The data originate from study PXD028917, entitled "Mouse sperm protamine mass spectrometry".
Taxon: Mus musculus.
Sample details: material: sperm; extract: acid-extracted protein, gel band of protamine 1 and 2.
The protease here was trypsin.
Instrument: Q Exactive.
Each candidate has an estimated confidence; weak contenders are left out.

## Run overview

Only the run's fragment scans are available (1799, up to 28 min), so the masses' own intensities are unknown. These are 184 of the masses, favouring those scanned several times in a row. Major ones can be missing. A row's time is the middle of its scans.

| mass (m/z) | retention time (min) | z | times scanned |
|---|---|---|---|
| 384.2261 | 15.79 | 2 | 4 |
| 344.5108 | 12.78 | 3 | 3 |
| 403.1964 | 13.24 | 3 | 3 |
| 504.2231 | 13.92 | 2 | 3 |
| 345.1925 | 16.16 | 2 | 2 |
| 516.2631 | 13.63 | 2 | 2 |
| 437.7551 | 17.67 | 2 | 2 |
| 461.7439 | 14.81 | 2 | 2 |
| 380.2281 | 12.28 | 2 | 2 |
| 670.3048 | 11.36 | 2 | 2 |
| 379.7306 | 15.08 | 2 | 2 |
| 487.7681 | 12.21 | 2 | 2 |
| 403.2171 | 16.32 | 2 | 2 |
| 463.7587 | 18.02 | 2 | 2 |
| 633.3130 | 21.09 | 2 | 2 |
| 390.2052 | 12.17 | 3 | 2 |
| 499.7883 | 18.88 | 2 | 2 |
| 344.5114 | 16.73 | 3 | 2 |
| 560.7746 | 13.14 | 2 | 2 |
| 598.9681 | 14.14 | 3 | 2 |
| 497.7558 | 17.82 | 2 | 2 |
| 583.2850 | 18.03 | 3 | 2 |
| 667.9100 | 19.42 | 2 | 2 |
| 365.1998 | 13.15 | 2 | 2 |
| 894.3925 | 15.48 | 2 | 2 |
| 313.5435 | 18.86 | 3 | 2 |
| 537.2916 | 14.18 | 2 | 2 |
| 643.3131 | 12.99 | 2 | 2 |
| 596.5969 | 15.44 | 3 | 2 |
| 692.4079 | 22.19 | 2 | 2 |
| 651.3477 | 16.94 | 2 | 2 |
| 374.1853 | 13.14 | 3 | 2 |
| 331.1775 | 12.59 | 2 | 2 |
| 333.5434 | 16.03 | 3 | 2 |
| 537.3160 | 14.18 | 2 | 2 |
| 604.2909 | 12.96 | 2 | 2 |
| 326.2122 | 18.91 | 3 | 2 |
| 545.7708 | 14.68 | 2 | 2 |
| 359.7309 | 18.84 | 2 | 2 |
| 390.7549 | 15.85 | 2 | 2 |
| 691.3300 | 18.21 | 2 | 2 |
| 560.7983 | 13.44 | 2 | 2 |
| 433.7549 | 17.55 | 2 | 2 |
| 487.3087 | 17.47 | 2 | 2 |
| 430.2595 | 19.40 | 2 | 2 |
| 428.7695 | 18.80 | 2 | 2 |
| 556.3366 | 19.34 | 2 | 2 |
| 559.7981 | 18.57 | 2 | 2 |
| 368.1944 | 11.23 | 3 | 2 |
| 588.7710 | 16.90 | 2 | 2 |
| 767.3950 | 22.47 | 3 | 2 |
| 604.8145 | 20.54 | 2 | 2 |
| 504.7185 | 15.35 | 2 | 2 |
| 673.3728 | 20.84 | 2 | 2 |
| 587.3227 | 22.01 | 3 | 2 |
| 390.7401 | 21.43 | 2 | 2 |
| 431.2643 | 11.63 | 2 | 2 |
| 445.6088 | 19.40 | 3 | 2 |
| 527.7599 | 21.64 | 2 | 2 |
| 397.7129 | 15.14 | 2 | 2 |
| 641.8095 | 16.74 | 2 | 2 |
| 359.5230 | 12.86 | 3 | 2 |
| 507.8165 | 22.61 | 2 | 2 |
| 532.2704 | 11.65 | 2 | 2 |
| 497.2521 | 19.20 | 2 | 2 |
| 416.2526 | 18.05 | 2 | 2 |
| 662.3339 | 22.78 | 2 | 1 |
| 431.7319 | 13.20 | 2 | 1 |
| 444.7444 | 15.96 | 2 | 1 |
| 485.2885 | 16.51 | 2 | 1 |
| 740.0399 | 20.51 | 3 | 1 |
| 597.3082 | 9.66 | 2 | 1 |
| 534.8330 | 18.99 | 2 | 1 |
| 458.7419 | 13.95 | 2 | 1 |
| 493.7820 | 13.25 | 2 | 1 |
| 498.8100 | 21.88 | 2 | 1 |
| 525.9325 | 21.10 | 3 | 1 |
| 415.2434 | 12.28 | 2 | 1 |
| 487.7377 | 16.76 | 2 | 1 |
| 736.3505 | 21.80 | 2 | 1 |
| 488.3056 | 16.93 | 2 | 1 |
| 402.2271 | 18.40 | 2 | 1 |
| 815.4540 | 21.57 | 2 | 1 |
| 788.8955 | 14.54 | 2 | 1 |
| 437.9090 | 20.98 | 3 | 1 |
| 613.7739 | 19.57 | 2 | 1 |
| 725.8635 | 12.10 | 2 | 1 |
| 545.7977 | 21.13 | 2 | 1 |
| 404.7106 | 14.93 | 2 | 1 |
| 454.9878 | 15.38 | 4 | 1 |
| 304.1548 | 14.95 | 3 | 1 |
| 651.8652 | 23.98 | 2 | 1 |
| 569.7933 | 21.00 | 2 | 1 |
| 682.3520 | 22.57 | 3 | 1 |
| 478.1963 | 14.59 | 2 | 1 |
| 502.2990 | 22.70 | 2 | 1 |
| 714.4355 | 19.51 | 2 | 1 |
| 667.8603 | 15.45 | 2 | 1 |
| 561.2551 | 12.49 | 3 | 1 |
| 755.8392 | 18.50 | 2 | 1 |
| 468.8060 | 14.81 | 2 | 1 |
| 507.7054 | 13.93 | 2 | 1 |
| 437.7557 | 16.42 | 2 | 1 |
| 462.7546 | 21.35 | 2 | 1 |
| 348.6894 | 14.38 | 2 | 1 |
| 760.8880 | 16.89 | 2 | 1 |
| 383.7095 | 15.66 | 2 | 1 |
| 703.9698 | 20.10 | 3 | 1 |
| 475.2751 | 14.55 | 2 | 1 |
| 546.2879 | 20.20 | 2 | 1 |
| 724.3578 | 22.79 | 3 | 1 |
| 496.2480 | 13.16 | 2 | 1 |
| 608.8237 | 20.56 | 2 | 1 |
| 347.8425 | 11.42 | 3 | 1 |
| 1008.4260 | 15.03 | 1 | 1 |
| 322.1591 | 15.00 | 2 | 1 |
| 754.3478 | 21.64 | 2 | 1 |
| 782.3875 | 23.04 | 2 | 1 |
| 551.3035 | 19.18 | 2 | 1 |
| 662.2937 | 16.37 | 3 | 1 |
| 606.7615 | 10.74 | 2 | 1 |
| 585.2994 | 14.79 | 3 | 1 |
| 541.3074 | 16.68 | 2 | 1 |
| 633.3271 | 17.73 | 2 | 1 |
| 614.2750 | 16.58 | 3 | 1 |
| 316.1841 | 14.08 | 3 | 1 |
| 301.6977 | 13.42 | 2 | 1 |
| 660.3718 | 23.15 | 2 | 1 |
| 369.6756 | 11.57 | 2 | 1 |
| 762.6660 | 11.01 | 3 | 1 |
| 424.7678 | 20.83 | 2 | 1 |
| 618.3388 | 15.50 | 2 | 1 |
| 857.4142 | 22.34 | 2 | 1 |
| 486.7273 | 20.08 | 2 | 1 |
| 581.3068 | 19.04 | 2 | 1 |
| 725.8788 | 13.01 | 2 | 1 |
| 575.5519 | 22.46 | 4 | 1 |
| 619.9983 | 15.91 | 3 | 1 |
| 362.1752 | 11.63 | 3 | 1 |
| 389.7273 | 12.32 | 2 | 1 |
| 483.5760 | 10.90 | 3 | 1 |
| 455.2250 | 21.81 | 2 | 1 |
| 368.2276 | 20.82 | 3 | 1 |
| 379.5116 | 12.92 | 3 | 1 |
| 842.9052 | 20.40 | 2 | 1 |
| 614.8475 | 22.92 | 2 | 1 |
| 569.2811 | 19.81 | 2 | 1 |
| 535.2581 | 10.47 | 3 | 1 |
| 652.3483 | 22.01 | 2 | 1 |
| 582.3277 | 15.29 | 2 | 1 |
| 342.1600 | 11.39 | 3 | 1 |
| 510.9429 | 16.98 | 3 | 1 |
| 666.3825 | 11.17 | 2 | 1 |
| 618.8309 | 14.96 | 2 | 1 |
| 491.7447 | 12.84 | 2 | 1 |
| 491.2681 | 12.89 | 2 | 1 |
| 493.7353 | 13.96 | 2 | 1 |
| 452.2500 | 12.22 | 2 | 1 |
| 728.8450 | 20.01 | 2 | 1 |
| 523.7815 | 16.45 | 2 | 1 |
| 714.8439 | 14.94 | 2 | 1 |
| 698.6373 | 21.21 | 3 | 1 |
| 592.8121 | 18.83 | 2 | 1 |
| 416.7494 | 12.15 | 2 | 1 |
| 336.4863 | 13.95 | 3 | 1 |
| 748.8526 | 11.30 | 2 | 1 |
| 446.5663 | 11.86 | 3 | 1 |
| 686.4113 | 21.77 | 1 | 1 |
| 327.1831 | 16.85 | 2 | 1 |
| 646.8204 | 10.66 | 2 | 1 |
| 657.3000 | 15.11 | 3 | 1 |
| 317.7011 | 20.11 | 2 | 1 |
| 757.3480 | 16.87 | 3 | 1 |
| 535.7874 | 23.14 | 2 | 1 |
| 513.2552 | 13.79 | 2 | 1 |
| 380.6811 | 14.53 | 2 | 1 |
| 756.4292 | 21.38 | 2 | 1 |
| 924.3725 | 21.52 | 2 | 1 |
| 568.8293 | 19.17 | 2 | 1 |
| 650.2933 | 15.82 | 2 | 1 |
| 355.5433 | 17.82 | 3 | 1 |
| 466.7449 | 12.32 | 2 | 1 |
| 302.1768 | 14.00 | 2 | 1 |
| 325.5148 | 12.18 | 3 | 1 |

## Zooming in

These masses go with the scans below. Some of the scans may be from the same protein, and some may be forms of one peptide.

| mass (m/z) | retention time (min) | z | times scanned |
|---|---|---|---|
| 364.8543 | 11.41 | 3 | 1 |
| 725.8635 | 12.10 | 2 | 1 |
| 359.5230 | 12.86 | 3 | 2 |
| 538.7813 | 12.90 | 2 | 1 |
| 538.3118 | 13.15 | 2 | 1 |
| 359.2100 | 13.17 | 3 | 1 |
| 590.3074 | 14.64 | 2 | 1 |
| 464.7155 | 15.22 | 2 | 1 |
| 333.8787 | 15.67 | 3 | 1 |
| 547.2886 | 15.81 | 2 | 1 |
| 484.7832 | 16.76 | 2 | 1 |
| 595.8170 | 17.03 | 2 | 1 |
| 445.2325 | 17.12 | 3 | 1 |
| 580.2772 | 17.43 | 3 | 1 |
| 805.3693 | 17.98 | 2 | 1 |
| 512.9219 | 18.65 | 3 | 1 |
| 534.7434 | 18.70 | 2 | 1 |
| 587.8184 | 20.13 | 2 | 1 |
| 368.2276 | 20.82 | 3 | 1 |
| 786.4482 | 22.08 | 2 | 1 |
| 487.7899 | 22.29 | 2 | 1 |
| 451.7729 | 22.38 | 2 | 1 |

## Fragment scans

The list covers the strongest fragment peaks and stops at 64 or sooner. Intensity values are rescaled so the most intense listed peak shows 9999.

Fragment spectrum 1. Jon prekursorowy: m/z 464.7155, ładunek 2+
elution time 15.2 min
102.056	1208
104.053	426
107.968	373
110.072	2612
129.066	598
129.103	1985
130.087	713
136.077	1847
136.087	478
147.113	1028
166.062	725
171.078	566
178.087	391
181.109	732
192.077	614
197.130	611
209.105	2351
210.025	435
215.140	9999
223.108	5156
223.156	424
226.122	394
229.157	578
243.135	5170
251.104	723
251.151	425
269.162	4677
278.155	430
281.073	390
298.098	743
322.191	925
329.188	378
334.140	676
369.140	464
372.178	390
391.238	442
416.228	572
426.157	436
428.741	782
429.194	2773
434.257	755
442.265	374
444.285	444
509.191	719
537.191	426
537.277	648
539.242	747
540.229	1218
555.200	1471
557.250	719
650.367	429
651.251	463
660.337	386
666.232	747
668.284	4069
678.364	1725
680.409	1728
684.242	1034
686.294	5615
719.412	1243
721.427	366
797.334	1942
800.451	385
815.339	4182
Assigned peaks: 269.162 = y2, 429.194 = y3, 557.250 = y4, 686.294 = y5, 815.339 = y6, 243.135 = b2, 372.178 = b3, 797.334 = b6, 251.151 = y2-H2O, 539.242 = y4-H2O, 540.229 = y4-NH3, 668.284 = y5-H2O, 215.140 = a2, 298.098 = int C(+57.02)H, 426.157 = int QC(+57.02)H, 555.200 = int EQC(+57.02)H, 102.056 = imm(E), 110.072 = imm(H)
Sequences that fit:
  LEEQC(+57.02)HI | 0.99
Source protein: Beta-lactoglobulin (LGB, P02754, Bos taurus), a common contaminant

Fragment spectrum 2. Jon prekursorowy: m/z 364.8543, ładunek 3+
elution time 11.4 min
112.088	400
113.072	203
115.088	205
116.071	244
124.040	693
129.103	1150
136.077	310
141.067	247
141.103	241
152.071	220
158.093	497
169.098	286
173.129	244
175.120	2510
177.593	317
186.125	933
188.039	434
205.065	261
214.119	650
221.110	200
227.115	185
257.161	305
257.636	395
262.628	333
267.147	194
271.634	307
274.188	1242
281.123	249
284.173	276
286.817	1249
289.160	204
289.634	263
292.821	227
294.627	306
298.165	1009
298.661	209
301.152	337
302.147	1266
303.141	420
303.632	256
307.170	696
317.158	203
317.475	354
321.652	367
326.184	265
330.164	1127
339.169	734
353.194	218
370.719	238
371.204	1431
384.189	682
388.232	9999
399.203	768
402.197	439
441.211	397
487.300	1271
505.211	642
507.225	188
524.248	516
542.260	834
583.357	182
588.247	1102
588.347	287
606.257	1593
Assigned peaks: 175.120 = y1, 274.188 = y2, 388.232 = y3, 487.300 = y4, 588.347 = y5, 205.065 = b2, 505.211 = b5, 606.257 = b6, 303.632 = b6^2, 158.093 = y1-NH3, 257.161 = y2-NH3, 371.204 = y3-NH3, 141.067 = b2-CH4SO, 326.184 = b4-CH4SO, 441.211 = b5-CH4SO, 542.260 = b6-CH4SO, 588.247 = b6-H2O, 294.627 = b6-H2O^2, 186.125 = int KG, 214.119 = int VN, 301.152 = int KGD, 402.197 = int KGDT, 112.088 = imm(R-NH3)
Sequences that fit:
  GM(+15.99)KGDTVNVR | 0.99
Source protein: Outer dense fiber protein 2 (Odf2, A3KGV1)

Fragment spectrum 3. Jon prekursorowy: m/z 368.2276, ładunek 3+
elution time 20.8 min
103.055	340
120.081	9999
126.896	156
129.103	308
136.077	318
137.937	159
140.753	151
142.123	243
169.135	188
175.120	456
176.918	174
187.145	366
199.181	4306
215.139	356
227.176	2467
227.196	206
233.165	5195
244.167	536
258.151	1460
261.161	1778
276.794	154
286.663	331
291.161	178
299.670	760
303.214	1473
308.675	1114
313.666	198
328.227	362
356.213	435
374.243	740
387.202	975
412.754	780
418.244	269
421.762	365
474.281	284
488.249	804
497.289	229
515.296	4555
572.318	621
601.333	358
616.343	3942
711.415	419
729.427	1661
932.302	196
Assigned peaks: 303.214 = y2, 418.244 = y3, 515.296 = y4, 258.151 = y4^2, 616.343 = y5, 308.675 = y5^2, 729.427 = y6, 421.762 = y7^2, 261.161 = b2, 374.243 = b3, 129.103 = y1-H2O, 497.289 = y4-H2O, 299.670 = y5-H2O^2, 711.415 = y6-H2O, 356.213 = y6-H2O^2, 412.754 = y7-H2O^2, 233.165 = a2, 187.145 = int LT-CO, 199.181 = int IL-CO, 215.139 = int LT, 227.176 = int IL, 328.227 = int LLT, 120.081 = imm(F)
Sequences that fit:
  FILLTPDRK | 0.99
Source protein: CKLF-like MARVEL transmembrane domain-containing protein 2B (Cmtm2b, Q9DAC0)

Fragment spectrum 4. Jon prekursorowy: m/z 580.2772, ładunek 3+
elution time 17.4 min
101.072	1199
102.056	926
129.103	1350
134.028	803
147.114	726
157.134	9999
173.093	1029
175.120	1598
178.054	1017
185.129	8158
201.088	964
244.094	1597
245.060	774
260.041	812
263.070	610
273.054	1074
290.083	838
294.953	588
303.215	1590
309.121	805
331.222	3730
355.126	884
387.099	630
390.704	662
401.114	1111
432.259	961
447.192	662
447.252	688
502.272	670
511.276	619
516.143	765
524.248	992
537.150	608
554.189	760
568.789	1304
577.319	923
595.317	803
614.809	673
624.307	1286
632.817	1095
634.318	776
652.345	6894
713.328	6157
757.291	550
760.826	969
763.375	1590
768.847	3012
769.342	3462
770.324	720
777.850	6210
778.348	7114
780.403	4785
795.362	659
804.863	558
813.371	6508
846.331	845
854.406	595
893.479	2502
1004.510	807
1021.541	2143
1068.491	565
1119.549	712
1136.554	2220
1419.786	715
Assigned peaks: 147.114 = y1, 303.215 = y2, 432.259 = y3, 595.317 = y4, 652.345 = y5, 780.403 = y6, 390.704 = y6^2, 893.479 = y7, 447.252 = y7^2, 1021.541 = y8, 511.276 = y8^2, 568.789 = y9^2, 713.328 = y11^2, 777.850 = y12^2, 813.371 = y13^2, 185.129 = b2, 846.331 = b7, 129.103 = y1-H2O, 577.319 = y4-H2O, 763.375 = y6-NH3, 1004.510 = y8-NH3, 502.272 = y8-H2O^2, 1119.549 = y9-NH3, 624.307 = y10-H2O^2, 768.847 = y12-H2O^2, 769.342 = y12-NH3^2, 804.863 = y13-NH3^2, 157.134 = a2, 173.093 = int AE-CO, 201.088 = int AE, 244.094 = int DQ, 290.083 = int EC(+57.02), 101.072 = imm(Q), 102.056 = imm(E), 778.348 = y12^2+i
Sequences that fit:
  LAEC(+57.02)Q(+0.98)DQLQGYERK | 0.99
Source protein: Outer dense fiber protein 2 (Odf2, A3KGV1)

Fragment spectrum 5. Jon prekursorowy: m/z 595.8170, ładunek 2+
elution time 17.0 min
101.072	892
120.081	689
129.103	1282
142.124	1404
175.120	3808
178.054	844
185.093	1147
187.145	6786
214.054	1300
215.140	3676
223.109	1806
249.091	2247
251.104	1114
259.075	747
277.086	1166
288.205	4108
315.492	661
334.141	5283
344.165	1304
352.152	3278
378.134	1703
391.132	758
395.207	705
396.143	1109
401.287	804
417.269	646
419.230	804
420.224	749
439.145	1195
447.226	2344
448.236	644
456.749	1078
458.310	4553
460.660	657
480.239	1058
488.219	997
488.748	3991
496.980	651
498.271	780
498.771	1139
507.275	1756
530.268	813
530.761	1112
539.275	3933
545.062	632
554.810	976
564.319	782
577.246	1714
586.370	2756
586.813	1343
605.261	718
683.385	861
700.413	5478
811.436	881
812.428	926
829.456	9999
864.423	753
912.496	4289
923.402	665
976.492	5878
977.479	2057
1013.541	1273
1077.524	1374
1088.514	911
Assigned peaks: 175.120 = y1, 288.205 = y2, 401.287 = y3, 458.310 = y4, 586.370 = y5, 700.413 = y6, 829.456 = y7, 976.492 = y8, 488.748 = y8^2, 539.275 = y9^2, 215.140 = b2, 605.261 = b5, 683.385 = y6-NH3, 812.428 = y7-NH3, 912.496 = y8-CH4SO, 456.749 = y8-CH4SO^2, 480.239 = y8-NH3^2, 1013.541 = y9-CH4SO, 507.275 = y9-CH4SO^2, 530.268 = y9-H2O^2, 530.761 = y9-NH3^2, 344.165 = b3-H2O, 187.145 = a2, 586.813 = p-H2O^2, 249.091 = int TM(+15.99), 259.075 = int M(+15.99)E-H2O, 277.086 = int M(+15.99)E, 378.134 = int TM(+15.99)E, 391.132 = int M(+15.99)EN, 101.072 = imm(Q)
Sequences that fit:
  ITM(+15.99)ENQGILR | 0.99
Source protein: Sperm axonemal maintenance protein CFAP97D1 (Cfap97d1, Q9DAN9)

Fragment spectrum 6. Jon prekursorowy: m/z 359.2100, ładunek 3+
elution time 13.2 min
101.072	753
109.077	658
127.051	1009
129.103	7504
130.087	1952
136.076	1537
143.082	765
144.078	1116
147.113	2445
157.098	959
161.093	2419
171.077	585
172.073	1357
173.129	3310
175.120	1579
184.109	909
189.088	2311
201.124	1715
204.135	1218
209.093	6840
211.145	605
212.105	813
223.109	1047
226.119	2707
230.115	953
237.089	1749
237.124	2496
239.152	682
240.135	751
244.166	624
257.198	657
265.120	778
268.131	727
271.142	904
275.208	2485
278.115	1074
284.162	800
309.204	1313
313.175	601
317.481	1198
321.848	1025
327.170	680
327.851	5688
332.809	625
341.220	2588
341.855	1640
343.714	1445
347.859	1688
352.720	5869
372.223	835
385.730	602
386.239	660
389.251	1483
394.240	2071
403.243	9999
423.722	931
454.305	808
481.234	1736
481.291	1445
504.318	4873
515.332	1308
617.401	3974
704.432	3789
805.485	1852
Assigned peaks: 147.113 = y1, 275.208 = y2, 504.318 = y4, 617.401 = y5, 309.204 = y5^2, 704.432 = y6, 352.720 = y6^2, 805.485 = y7, 403.243 = y7^2, 481.291 = y9^2, 172.073 = b2, 271.142 = b3, 129.103 = y1-H2O, 130.087 = y1-NH3, 257.198 = y2-H2O, 386.239 = y3-NH3, 343.714 = y6-H2O^2, 394.240 = y7-H2O^2, 144.078 = a2, 101.072 = imm(Q)
Sequences that fit:
  NGVTSLTQKK | 0.99
Source protein: Outer dense fiber protein 2 (Odf2, A3KGV1)

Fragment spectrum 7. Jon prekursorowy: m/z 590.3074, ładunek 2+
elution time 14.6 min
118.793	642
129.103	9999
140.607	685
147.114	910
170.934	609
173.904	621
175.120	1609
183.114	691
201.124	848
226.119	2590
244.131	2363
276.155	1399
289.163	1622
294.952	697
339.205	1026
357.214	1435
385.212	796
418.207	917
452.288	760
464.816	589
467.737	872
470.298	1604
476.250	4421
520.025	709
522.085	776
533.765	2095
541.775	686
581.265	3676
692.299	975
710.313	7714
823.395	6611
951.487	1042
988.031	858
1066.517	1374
Assigned peaks: 175.120 = y1, 289.163 = y2, 418.207 = y3, 581.265 = y4, 710.313 = y5, 823.395 = y6, 951.487 = y7, 476.250 = y7^2, 1066.517 = y8, 533.765 = y8^2, 357.214 = b3, 470.298 = b4, 692.299 = y5-H2O, 467.737 = y7-NH3^2, 339.205 = b3-H2O, 452.288 = b4-H2O, 201.124 = a2, 244.131 = int DK
Sequences that fit:
  IDKIEYENR | 0.99
Source protein: Sperm axonemal maintenance protein CFAP97D1 (Cfap97d1, Q9DAN9)

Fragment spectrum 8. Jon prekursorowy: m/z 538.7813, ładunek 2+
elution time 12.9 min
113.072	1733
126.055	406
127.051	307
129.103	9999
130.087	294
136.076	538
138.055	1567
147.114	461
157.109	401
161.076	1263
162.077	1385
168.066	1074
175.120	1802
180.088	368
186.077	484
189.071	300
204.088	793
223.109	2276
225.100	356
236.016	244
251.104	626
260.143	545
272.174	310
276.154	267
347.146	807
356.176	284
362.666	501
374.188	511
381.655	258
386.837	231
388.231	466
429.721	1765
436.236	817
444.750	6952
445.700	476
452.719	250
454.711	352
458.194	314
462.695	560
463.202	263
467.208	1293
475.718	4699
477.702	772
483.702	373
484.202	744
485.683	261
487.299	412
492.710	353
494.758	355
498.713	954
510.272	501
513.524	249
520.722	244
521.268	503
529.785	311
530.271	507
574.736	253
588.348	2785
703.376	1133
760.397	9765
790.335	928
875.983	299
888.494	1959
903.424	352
Compared with scan 2, this peptide measures about 15.99 Da lighter. Shared peaks include scan 2's y1, y3, y4 and y5. Shifted by that mass: that scan's b2 to 189.071.
Assigned peaks: 175.120 = y1, 388.231 = y3, 487.299 = y4, 588.348 = y5, 703.376 = y6, 760.397 = y7, 888.494 = y8, 444.750 = y8^2, 510.272 = y9^2, 189.071 = b2, 374.188 = b4, 157.109 = y1-H2O, 436.236 = y8-NH3^2, 356.176 = b4-H2O, 161.076 = a2, 530.271 = p-NH3^2, 260.143 = int MK
Sequences that fit:
  GMKGDTVNVR | 0.99
Source protein: Outer dense fiber protein 2 (Odf2, A3KGV1)

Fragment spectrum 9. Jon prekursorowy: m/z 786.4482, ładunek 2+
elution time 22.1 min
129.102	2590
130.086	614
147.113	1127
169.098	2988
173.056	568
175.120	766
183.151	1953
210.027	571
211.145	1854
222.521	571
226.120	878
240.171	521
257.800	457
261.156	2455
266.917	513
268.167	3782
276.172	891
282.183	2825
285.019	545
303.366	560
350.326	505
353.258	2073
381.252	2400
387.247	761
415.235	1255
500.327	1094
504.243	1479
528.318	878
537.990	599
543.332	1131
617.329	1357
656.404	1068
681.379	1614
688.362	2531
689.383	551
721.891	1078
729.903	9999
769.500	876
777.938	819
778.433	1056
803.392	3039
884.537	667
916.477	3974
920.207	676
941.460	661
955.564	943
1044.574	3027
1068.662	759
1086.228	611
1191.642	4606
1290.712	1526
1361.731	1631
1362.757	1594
Assigned peaks: 147.113 = y1, 261.156 = y2, 504.243 = y4, 617.329 = y5, 688.362 = y6, 803.392 = y7, 916.477 = y8, 1044.574 = y9, 1191.642 = y10, 1290.712 = y11, 681.379 = y12^2, 729.903 = y13^2, 211.145 = b2, 282.183 = b3, 381.252 = b4, 528.318 = b5, 769.500 = b7, 884.537 = b8, 955.564 = b9, 129.102 = y1-H2O, 130.086 = y1-NH3, 183.151 = a2, 353.258 = a4, 500.327 = a5, 777.938 = p-NH3^2, 169.098 = int PA, 268.167 = int PAV, 276.172 = int FK, 415.235 = int PAVF, 543.332 = int PAVFK, 778.433 = p-NH3^2+i
Sequences that fit:
  IPAVFKIDALNENK | 0.99
Source protein: Beta-lactoglobulin (LGB, P02754, Bos taurus), a common contaminant

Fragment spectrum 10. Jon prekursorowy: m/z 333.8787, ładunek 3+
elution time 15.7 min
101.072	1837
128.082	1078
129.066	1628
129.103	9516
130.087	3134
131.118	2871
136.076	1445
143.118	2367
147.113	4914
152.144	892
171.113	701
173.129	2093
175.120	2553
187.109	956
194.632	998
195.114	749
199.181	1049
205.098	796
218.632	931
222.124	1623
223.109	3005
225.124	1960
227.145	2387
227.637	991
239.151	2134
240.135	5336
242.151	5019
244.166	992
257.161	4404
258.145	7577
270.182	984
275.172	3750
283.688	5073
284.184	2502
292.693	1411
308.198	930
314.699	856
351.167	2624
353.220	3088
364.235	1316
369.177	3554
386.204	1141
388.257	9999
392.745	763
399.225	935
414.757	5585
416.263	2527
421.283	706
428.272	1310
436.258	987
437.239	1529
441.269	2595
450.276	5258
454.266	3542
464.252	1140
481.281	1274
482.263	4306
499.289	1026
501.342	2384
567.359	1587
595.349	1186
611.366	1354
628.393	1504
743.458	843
Assigned peaks: 147.113 = y1, 275.172 = y2, 388.257 = y3, 194.632 = y3^2, 501.342 = y4, 257.161 = b2, 386.204 = b3, 499.289 = b4, 129.103 = y1-H2O, 130.087 = y1-NH3, 258.145 = y2-NH3, 239.151 = b2-H2O, 240.135 = b2-NH3, 369.177 = b3-NH3, 481.281 = b4-H2O, 482.263 = b4-NH3, 595.349 = b5-NH3, 101.072 = a1
Sequences that fit:
  QKELLLQK | 0.99
Source protein: Outer dense fiber protein 2 (Odf2, A3KGV1)

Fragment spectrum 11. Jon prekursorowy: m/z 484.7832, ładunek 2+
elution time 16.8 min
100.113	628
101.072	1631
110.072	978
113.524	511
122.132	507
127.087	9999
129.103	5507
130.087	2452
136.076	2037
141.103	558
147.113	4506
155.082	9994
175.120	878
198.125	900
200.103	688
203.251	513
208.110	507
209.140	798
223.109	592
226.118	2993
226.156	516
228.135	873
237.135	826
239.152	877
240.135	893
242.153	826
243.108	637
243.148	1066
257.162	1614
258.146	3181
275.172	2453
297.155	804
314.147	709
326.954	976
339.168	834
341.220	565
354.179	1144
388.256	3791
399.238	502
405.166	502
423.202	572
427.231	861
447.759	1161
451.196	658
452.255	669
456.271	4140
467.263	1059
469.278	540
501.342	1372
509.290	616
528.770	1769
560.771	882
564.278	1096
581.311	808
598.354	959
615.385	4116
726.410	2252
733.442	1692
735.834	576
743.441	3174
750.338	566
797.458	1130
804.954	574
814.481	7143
Assigned peaks: 175.120 = y1, 615.385 = y4, 743.441 = y5, 814.481 = y6, 155.082 = b2, 226.118 = b3, 354.179 = b4, 598.354 = y4-NH3, 726.410 = y5-NH3, 797.458 = y6-NH3, 208.110 = b3-H2O, 127.087 = a2, 198.125 = a3, 200.103 = int AQ, 101.072 = imm(Q)
Sequences that fit:
  PGAQRRQR | 0.30
Source protein: Eyes absent homolog (Eya2, Q3UR62), if the peptide is right

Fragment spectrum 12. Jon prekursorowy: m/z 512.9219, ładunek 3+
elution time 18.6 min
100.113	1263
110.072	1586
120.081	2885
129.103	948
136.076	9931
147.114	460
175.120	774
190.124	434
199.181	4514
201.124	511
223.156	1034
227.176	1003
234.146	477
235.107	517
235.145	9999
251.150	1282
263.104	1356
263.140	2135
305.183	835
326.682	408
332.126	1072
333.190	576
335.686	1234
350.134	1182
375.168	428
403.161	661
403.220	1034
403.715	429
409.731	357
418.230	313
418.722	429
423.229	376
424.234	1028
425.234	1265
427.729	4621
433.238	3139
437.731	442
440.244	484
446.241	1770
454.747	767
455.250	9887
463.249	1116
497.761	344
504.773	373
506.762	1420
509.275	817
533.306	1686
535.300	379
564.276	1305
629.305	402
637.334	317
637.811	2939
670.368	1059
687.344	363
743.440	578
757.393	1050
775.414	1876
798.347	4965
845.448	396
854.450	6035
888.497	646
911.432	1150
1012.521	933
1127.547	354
Assigned peaks: 175.120 = y1, 333.190 = y3, 533.306 = y5, 670.368 = y6, 335.686 = y6^2, 757.393 = y7, 854.450 = y8, 427.729 = y8^2, 463.249 = y9^2, 1012.521 = y10, 506.762 = y10^2, 1127.547 = y11, 564.276 = y11^2, 637.811 = y12^2, 687.344 = y13^2, 263.140 = b2, 326.682 = y6-H2O^2, 418.722 = y8-H2O^2, 497.761 = y10-H2O^2, 235.145 = a2, 201.124 = int SI, 235.107 = int FD-CO, 263.104 = int FD, 332.126 = int FDS-H2O, 350.134 = int FDS, 110.072 = imm(H), 120.081 = imm(F), 136.076 = imm(Y)
Sequences that fit:
  YVFDSAPSHSISAR | 0.99
Source protein: Ciliary microtubule associated protein 1A (Cimap1a, Q920N1)

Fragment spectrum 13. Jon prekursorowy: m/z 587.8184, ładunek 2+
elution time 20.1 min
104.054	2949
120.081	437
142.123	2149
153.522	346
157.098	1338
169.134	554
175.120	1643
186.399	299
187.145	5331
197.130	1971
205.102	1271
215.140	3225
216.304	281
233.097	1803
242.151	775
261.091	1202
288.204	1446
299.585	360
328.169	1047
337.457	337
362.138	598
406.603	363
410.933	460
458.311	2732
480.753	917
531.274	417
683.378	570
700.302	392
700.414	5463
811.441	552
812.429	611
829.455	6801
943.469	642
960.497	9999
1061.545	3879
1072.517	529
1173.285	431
Compared with scan 5, this peptide measures about 16.00 Da lighter. Shared peaks include that scan's b2, y1, y2, y4, y6 and y7. Moved by the same mass, divided by the ion's charge: scan 5's y8 to 960.497, y8^2 to 480.753, y9^2 to 531.274.
Assigned peaks: 175.120 = y1, 288.204 = y2, 458.311 = y4, 700.414 = y6, 829.455 = y7, 960.497 = y8, 480.753 = y8^2, 1061.545 = y9, 531.274 = y9^2, 215.140 = b2, 811.441 = y7-H2O, 812.429 = y7-NH3, 943.469 = y8-NH3, 197.130 = b2-H2O, 328.169 = b3-H2O, 700.302 = b6-NH3, 187.145 = a2, 205.102 = int TM-CO, 233.097 = int TM, 261.091 = int ME, 362.138 = int TME, 104.054 = imm(M)
Sequences that fit:
  ITMENQGILR | 0.99
Source protein: Sperm axonemal maintenance protein CFAP97D1 (Cfap97d1, Q9DAN9)

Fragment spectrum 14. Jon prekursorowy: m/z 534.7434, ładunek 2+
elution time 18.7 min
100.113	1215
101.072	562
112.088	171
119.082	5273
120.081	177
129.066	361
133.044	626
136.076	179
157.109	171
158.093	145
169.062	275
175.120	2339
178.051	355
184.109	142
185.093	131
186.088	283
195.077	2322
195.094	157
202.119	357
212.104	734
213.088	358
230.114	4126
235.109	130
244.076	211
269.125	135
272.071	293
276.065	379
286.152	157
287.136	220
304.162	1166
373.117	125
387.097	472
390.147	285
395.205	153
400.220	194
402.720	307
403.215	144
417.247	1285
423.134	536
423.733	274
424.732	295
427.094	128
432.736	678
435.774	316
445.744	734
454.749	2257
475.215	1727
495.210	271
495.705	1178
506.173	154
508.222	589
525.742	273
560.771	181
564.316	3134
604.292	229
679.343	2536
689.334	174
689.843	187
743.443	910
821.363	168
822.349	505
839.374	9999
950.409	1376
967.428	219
Assigned peaks: 175.120 = y1, 304.162 = y2, 417.247 = y3, 564.316 = y4, 679.343 = y5, 839.374 = y6, 967.428 = y7, 230.114 = b2, 390.147 = b3, 157.109 = y1-H2O, 158.093 = y1-NH3, 286.152 = y2-H2O, 287.136 = y2-NH3, 400.220 = y3-NH3, 821.363 = y6-H2O, 822.349 = y6-NH3, 950.409 = y7-NH3, 475.215 = y7-H2O^2, 212.104 = b2-H2O, 213.088 = b2-NH3, 373.117 = b3-NH3, 202.119 = a2, 525.742 = p-H2O^2, 276.065 = int C(+57.02)D, 423.134 = int C(+57.02)DF, 101.072 = imm(Q), 112.088 = imm(R-NH3), 120.081 = imm(F), 133.044 = imm(C(cam))
Sequences that fit:
  TQC(+57.02)DFLER | 0.99
Source protein: Uncharacterized protein CXorf65 homolog (Gm614, Q3V2K1)

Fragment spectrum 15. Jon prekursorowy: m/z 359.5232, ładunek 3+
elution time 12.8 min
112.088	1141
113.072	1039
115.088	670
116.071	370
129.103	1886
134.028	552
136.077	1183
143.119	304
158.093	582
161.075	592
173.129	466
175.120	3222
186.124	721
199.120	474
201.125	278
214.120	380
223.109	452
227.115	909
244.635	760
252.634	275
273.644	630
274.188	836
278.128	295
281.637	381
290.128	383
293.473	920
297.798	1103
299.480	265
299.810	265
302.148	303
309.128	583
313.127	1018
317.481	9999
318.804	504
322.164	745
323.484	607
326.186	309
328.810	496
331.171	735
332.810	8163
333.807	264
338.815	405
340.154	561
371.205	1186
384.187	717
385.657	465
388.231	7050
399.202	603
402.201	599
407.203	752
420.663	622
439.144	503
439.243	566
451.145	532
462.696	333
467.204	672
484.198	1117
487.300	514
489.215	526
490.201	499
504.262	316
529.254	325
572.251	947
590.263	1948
The same neutral mass as scan 8, at another charge and at about the same time. The peaks in common include that scan's y1, y3 and y4.
Assigned peaks: 175.120 = y1, 274.188 = y2, 388.231 = y3, 487.300 = y4, 489.215 = b5, 590.263 = b6, 158.093 = y1-NH3, 371.205 = y3-NH3, 572.251 = b6-H2O, 161.075 = a2, 402.201 = int KGDT, 112.088 = imm(R-NH3)
Sequences that fit:
  GMKGDTVNVR | 0.99
Source protein: Outer dense fiber protein 2 (Odf2, A3KGV1)

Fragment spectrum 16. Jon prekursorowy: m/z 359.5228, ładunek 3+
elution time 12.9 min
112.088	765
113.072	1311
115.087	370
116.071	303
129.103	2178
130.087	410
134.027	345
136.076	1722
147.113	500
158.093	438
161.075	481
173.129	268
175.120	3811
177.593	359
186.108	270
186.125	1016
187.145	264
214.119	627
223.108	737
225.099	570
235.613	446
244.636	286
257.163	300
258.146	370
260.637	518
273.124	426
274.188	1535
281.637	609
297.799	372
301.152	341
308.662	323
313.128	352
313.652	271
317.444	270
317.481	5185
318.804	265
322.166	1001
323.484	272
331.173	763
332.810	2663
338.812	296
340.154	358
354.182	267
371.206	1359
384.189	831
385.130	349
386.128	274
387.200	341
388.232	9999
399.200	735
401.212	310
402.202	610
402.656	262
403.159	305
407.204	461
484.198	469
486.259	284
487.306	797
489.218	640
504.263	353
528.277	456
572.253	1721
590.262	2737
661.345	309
Same precursor as scan 15 and at about the same time. Recurring here: that scan's b5, b6, y1, y2, y3 and y4.
Assigned peaks: 175.120 = y1, 274.188 = y2, 388.232 = y3, 487.306 = y4, 489.218 = b5, 590.262 = b6, 158.093 = y1-NH3, 257.163 = y2-NH3, 371.206 = y3-NH3, 186.108 = y3-NH3^2, 572.253 = b6-H2O, 161.075 = a2, 186.125 = int KG, 214.119 = int VN, 301.152 = int KGD, 402.202 = int KGDT, 112.088 = imm(R-NH3)
Sequences that fit:
  GMKGDTVNVR | 0.98
Source protein: Outer dense fiber protein 2 (Odf2, A3KGV1)

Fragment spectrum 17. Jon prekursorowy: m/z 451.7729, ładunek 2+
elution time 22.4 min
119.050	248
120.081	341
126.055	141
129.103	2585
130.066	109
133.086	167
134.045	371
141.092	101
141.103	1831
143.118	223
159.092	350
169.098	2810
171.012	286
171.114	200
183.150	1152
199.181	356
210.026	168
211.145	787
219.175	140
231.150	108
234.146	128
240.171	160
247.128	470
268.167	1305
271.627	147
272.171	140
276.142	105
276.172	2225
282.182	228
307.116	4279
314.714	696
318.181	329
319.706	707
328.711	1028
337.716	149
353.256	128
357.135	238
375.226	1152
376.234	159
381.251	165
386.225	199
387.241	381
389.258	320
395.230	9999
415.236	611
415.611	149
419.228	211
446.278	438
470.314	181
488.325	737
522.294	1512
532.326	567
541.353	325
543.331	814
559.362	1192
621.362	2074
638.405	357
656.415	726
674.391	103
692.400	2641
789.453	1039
Relative to scan 9, the neutral mass is about 669.35 Da lighter. The peaks in common include that scan's b2, b3 and b4. Shifted by that mass: scan 9's y7 to 134.045 (y1 here), y8 to 247.128 (y2 here), y9 to 375.226 (y3 here), y10 to 522.294 (y4 here), y11 to 621.362 (y5 here).
Assigned peaks: 134.045 = y1, 247.128 = y2, 375.226 = y3, 522.294 = y4, 621.362 = y5, 692.400 = y6, 789.453 = y7, 395.230 = y7^2, 211.145 = b2, 282.182 = b3, 381.251 = b4, 656.415 = b6, 328.711 = b6^2, 674.391 = y6-H2O, 386.225 = y7-H2O^2, 638.405 = b6-H2O, 319.706 = b6-H2O^2, 183.150 = a2, 353.256 = a4, 141.103 = int PA-CO, 143.118 = int AV-CO, 169.098 = int PA, 171.114 = int AV, 268.167 = int PAV, 276.172 = int FK, 318.181 = int AVF, 389.258 = int FKI, 415.236 = int PAVF, 446.278 = int AVFK, 488.325 = int VFKI, 543.331 = int PAVFK, 120.081 = imm(F)
Sequences that fit:
  IPAVFKID | 0.99
Source protein: Beta-lactoglobulin (LGB, P02754, Bos taurus), a common contaminant

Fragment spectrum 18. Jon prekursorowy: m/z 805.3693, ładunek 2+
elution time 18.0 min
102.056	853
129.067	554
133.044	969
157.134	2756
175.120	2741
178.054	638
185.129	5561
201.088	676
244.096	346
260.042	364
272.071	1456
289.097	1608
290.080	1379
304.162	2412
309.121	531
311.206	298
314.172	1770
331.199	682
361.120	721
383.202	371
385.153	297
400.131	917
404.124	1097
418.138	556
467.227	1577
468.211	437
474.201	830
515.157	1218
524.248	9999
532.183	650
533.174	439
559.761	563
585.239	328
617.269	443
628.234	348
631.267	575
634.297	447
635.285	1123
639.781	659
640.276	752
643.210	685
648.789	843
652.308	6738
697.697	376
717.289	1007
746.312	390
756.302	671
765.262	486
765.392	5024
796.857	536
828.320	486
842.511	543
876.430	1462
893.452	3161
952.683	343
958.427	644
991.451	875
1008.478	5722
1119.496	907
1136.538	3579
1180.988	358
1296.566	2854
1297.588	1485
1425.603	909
Assigned peaks: 175.120 = y1, 304.162 = y2, 467.227 = y3, 524.248 = y4, 652.308 = y5, 765.392 = y6, 383.202 = y6^2, 893.452 = y7, 1008.478 = y8, 1136.538 = y9, 1296.566 = y10, 648.789 = y10^2, 1425.603 = y11, 185.129 = b2, 314.172 = b3, 474.201 = b4, 717.289 = b6, 958.427 = b8, 634.297 = y5-H2O, 635.285 = y5-NH3, 876.430 = y7-NH3, 991.451 = y8-NH3, 639.781 = y10-H2O^2, 640.276 = y10-NH3^2, 585.239 = b5-NH3, 828.320 = b7-NH3, 157.134 = a2, 796.857 = p-NH3^2, 201.088 = int AE, 272.071 = int EC(+57.02)-H2O, 289.097 = int C(+57.02)Q, 290.080 = int EC(+57.02), 361.120 = int AEC(+57.02), 400.131 = int EC(+57.02)Q-H2O, 404.124 = int C(+57.02)QD, 418.138 = int EC(+57.02)Q, 532.183 = int C(+57.02)QDQ, 102.056 = imm(E), 133.044 = imm(C(cam))
Sequences that fit:
  LAEC(+57.02)QDQLQGYER | 0.99
Source protein: Outer dense fiber protein 2 (Odf2, A3KGV1)

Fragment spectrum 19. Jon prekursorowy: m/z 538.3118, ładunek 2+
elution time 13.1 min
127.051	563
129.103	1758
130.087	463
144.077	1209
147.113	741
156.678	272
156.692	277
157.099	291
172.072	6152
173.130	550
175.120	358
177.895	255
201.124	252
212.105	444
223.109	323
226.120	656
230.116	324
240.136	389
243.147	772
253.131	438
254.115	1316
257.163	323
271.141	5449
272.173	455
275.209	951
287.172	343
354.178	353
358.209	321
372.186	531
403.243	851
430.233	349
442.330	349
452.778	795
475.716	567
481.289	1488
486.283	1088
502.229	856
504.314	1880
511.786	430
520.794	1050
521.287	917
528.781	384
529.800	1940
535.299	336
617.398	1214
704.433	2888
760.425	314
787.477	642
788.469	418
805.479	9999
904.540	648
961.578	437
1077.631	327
Same neutral mass as scan 6, in a different charge state and at about the same time. Recurring here: that scan's y1, y2, y4, y5, y6, y7, y7^2 and y9^2.
Assigned peaks: 147.113 = y1, 275.209 = y2, 504.314 = y4, 617.398 = y5, 704.433 = y6, 805.479 = y7, 403.243 = y7^2, 904.540 = y8, 452.778 = y8^2, 961.578 = y9, 481.289 = y9^2, 172.072 = b2, 271.141 = b3, 372.186 = b4, 129.103 = y1-H2O, 130.087 = y1-NH3, 787.477 = y7-H2O, 253.131 = b3-H2O, 254.115 = b3-NH3, 354.178 = b4-H2O, 144.077 = a2, 243.147 = a3, 529.800 = p-NH3^2, 157.099 = int GV, 173.130 = int VT-CO, 201.124 = int VT, 212.105 = int TQ-H2O, 230.116 = int TQ, 257.163 = int QK, 358.209 = int TQK, 430.233 = int SLTQ
Sequences that fit:
  NGVTSLTQKK | 0.99
Source protein: Outer dense fiber protein 2 (Odf2, A3KGV1)

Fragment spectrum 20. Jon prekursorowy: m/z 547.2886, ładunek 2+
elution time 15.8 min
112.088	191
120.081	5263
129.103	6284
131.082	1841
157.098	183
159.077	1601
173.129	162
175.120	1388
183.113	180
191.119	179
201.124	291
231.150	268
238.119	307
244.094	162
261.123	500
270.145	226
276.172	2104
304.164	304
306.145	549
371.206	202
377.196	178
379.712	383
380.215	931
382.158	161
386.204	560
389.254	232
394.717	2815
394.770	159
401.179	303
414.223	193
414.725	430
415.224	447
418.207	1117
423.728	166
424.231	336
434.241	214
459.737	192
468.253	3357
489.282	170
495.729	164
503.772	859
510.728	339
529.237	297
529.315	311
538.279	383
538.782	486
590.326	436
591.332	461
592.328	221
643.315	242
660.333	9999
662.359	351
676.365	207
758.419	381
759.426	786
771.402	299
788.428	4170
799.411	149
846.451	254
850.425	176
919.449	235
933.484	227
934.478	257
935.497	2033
Assigned peaks: 175.120 = y1, 304.164 = y2, 418.207 = y3, 660.333 = y5, 788.428 = y6, 394.717 = y6^2, 935.497 = y7, 468.253 = y7^2, 503.772 = y8^2, 159.077 = b2, 306.145 = b3, 434.241 = b4, 676.365 = b6, 919.449 = b8, 401.179 = y3-NH3, 529.237 = y4-H2O, 771.402 = y6-NH3, 386.204 = y6-NH3^2, 459.737 = y7-NH3^2, 529.315 = b5-H2O, 131.082 = a2, 538.279 = p-H2O^2, 244.094 = int EN, 276.172 = int FK, 389.254 = int FKL, 112.088 = imm(R-NH3), 120.081 = imm(F), 538.782 = p-H2O^2+i
Sequences that fit:
  SAFKLENER | 0.99
Source protein: Outer dense fiber protein 2 (Odf2, A3KGV1)

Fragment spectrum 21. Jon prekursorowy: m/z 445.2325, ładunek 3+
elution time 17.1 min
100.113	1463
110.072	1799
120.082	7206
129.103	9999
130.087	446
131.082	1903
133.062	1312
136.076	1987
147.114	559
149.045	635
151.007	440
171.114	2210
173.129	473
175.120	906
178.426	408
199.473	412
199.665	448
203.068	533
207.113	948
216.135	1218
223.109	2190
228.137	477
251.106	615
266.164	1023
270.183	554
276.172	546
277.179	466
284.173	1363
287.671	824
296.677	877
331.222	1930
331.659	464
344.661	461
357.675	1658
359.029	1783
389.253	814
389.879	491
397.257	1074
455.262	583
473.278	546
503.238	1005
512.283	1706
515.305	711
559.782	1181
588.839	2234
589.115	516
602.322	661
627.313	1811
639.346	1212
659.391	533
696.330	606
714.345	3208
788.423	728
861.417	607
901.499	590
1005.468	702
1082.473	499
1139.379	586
Assigned peaks: 147.114 = y1, 284.173 = y2, 397.257 = y3, 512.283 = y4, 627.313 = y5, 714.345 = y6, 357.675 = y6^2, 861.417 = y7, 1005.468 = y9, 503.238 = y9^2, 559.782 = y10^2, 216.135 = b2, 473.278 = b5, 129.103 = y1-H2O, 130.087 = y1-NH3, 266.164 = y2-H2O, 696.330 = y6-H2O, 455.262 = b5-H2O, 228.137 = b5-H2O^2, 110.072 = imm(H), 120.082 = imm(F)
Sequences that fit:
  SKLGSFSDDLHK | 0.99
Source protein: Ciliary microtubule associated protein 1A (Cimap1a, Q920N1)

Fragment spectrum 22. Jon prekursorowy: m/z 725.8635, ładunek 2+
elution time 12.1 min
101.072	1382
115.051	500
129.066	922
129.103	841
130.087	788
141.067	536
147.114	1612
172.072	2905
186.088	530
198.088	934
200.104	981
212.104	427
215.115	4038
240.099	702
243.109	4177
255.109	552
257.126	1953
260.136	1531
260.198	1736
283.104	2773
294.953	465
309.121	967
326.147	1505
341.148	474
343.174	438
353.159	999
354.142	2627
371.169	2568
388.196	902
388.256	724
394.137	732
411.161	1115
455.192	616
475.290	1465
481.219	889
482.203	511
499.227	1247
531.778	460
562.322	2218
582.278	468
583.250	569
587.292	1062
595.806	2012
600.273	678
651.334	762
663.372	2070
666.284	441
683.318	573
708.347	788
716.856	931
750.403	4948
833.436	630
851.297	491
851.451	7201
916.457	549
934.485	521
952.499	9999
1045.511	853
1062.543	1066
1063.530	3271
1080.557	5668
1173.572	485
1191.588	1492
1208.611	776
Assigned peaks: 147.114 = y1, 260.198 = y2, 388.256 = y3, 475.290 = y4, 562.322 = y5, 663.372 = y6, 750.403 = y7, 851.451 = y8, 952.499 = y9, 1080.557 = y10, 1208.611 = y11, 115.051 = b2, 172.072 = b3, 243.109 = b4, 371.169 = b5, 499.227 = b6, 600.273 = b7, 129.103 = y1-H2O, 130.087 = y1-NH3, 833.436 = y8-H2O, 934.485 = y9-H2O, 1062.543 = y10-H2O, 1063.530 = y10-NH3, 531.778 = y10-H2O^2, 1191.588 = y11-NH3, 595.806 = y11-H2O^2, 353.159 = b5-H2O, 354.142 = b5-NH3, 481.219 = b6-H2O, 482.203 = b6-NH3, 583.250 = b7-NH3, 683.318 = b8-H2O, 215.115 = a4, 343.174 = a5, 716.856 = p-H2O^2, 129.066 = int GA, 186.088 = int GGA, 200.104 = int AQ, 257.126 = int QQ, 101.072 = imm(Q)
Sequences that fit:
  GGGAQQTTSTSSQLK | 0.99
Source protein: Uncharacterized protein CXorf65 homolog (Gm614, Q3V2K1)

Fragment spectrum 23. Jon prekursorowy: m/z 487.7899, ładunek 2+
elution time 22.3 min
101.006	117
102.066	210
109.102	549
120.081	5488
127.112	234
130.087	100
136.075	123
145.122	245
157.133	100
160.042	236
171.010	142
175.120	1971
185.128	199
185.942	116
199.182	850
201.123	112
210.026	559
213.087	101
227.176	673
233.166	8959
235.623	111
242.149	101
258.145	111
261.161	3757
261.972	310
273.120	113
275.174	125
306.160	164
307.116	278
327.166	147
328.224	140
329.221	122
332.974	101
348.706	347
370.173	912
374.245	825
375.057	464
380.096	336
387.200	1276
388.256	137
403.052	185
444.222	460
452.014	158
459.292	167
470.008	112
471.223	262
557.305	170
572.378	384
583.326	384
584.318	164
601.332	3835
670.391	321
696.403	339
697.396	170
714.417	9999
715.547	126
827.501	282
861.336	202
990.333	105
Against scan 3, this peptide measures about 128.10 Da lighter. Shared peaks include that scan's b2 and b3. Shifted by that mass: scan 3's y2 to 175.120 (y1 here), y4 to 387.200 (y3 here), y6 to 601.332 (y5 here).
Assigned peaks: 175.120 = y1, 387.200 = y3, 601.332 = y5, 714.417 = y6, 827.501 = y7, 261.161 = b2, 374.245 = b3, 273.120 = y2-NH3, 370.173 = y3-NH3, 471.223 = y4-NH3, 235.623 = y4-H2O^2, 583.326 = y5-H2O, 696.403 = y6-H2O, 697.396 = y6-NH3, 348.706 = y6-H2O^2, 233.166 = a2, 199.182 = int IL-CO, 213.087 = int PD, 227.176 = int IL, 328.224 = int LLT, 120.081 = imm(F)
Sequences that fit:
  FILLTPDR | 0.95
Source protein: CKLF-like MARVEL transmembrane domain-containing protein 2B (Cmtm2b, Q9DAC0)

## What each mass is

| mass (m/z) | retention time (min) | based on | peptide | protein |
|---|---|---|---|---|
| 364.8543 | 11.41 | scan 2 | GM(+15.99)KGDTVNVR | Odf2 |
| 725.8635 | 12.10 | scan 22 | GGGAQQTTSTSSQLK | Gm614 |
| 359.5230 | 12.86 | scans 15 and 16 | GMKGDTVNVR | Odf2 |
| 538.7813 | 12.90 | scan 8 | GMKGDTVNVR | Odf2 |
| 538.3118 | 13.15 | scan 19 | NGVTSLTQKK | Odf2 |
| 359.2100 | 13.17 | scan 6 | NGVTSLTQKK | Odf2 |
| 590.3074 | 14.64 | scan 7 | IDKIEYENR | Cfap97d1 |
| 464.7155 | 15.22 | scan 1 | LEEQC(+57.02)HI | LGB of Bos taurus, a contaminant |
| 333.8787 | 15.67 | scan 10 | QKELLLQK | Odf2 |
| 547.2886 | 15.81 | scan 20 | SAFKLENER | Odf2 |
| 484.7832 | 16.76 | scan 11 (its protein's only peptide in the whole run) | PGAQRRQR (only a guess) | Eya2, if the peptide is right (rests on one peptide) |
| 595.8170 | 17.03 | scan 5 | ITM(+15.99)ENQGILR | Cfap97d1 |
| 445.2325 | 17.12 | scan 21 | SKLGSFSDDLHK | Cimap1a |
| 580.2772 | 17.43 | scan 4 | LAEC(+57.02)Q(+0.98)DQLQGYERK | Odf2 |
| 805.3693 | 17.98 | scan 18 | LAEC(+57.02)QDQLQGYER | Odf2 |
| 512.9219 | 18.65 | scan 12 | YVFDSAPSHSISAR | Cimap1a |
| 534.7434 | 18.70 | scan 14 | TQC(+57.02)DFLER | Gm614 |
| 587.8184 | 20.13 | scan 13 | ITMENQGILR | Cfap97d1 |
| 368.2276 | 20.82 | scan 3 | FILLTPDRK | Cmtm2b |
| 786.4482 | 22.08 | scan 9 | IPAVFKIDALNENK | LGB of Bos taurus, a contaminant |
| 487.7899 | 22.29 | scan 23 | FILLTPDR | Cmtm2b |
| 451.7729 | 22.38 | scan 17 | IPAVFKID | LGB of Bos taurus, a contaminant |

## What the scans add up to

- Scans 1, 9 and 17: 3 peptides of Beta-lactoglobulin (LGB, P02754, Bos taurus), a common contaminant. These scans cover residues 94-107 and 172-178 of its 178 residues.
- Scans 2, 4, 6, 8, 10, 15, 16, 18, 19 and 20: 6 peptides of Outer dense fiber protein 2 (Odf2, A3KGV1). These scans cover residues 18-27, 47-56, 252-259, 502-510 and 610-623 of its 830 residues.
- Scans 3 and 23: 2 peptides of CKLF-like MARVEL transmembrane domain-containing protein 2B (Cmtm2b, Q9DAC0). These scans cover residues 164-172 of its 210 residues.
- Scans 5, 7 and 13: 2 peptides of Sperm axonemal maintenance protein CFAP97D1 (Cfap97d1, Q9DAN9). These scans cover residues 71-79 and 118-127 of its 164 residues.
- Scans 12 and 21: 2 peptides of Ciliary microtubule associated protein 1A (Cimap1a, Q920N1). These scans cover residues 114-127 and 167-178 of its 254 residues.
- Scans 14 and 22: 2 peptides of Uncharacterized protein CXorf65 homolog (Gm614, Q3V2K1). These scans cover residues 110-117 and 147-161 of its 191 residues.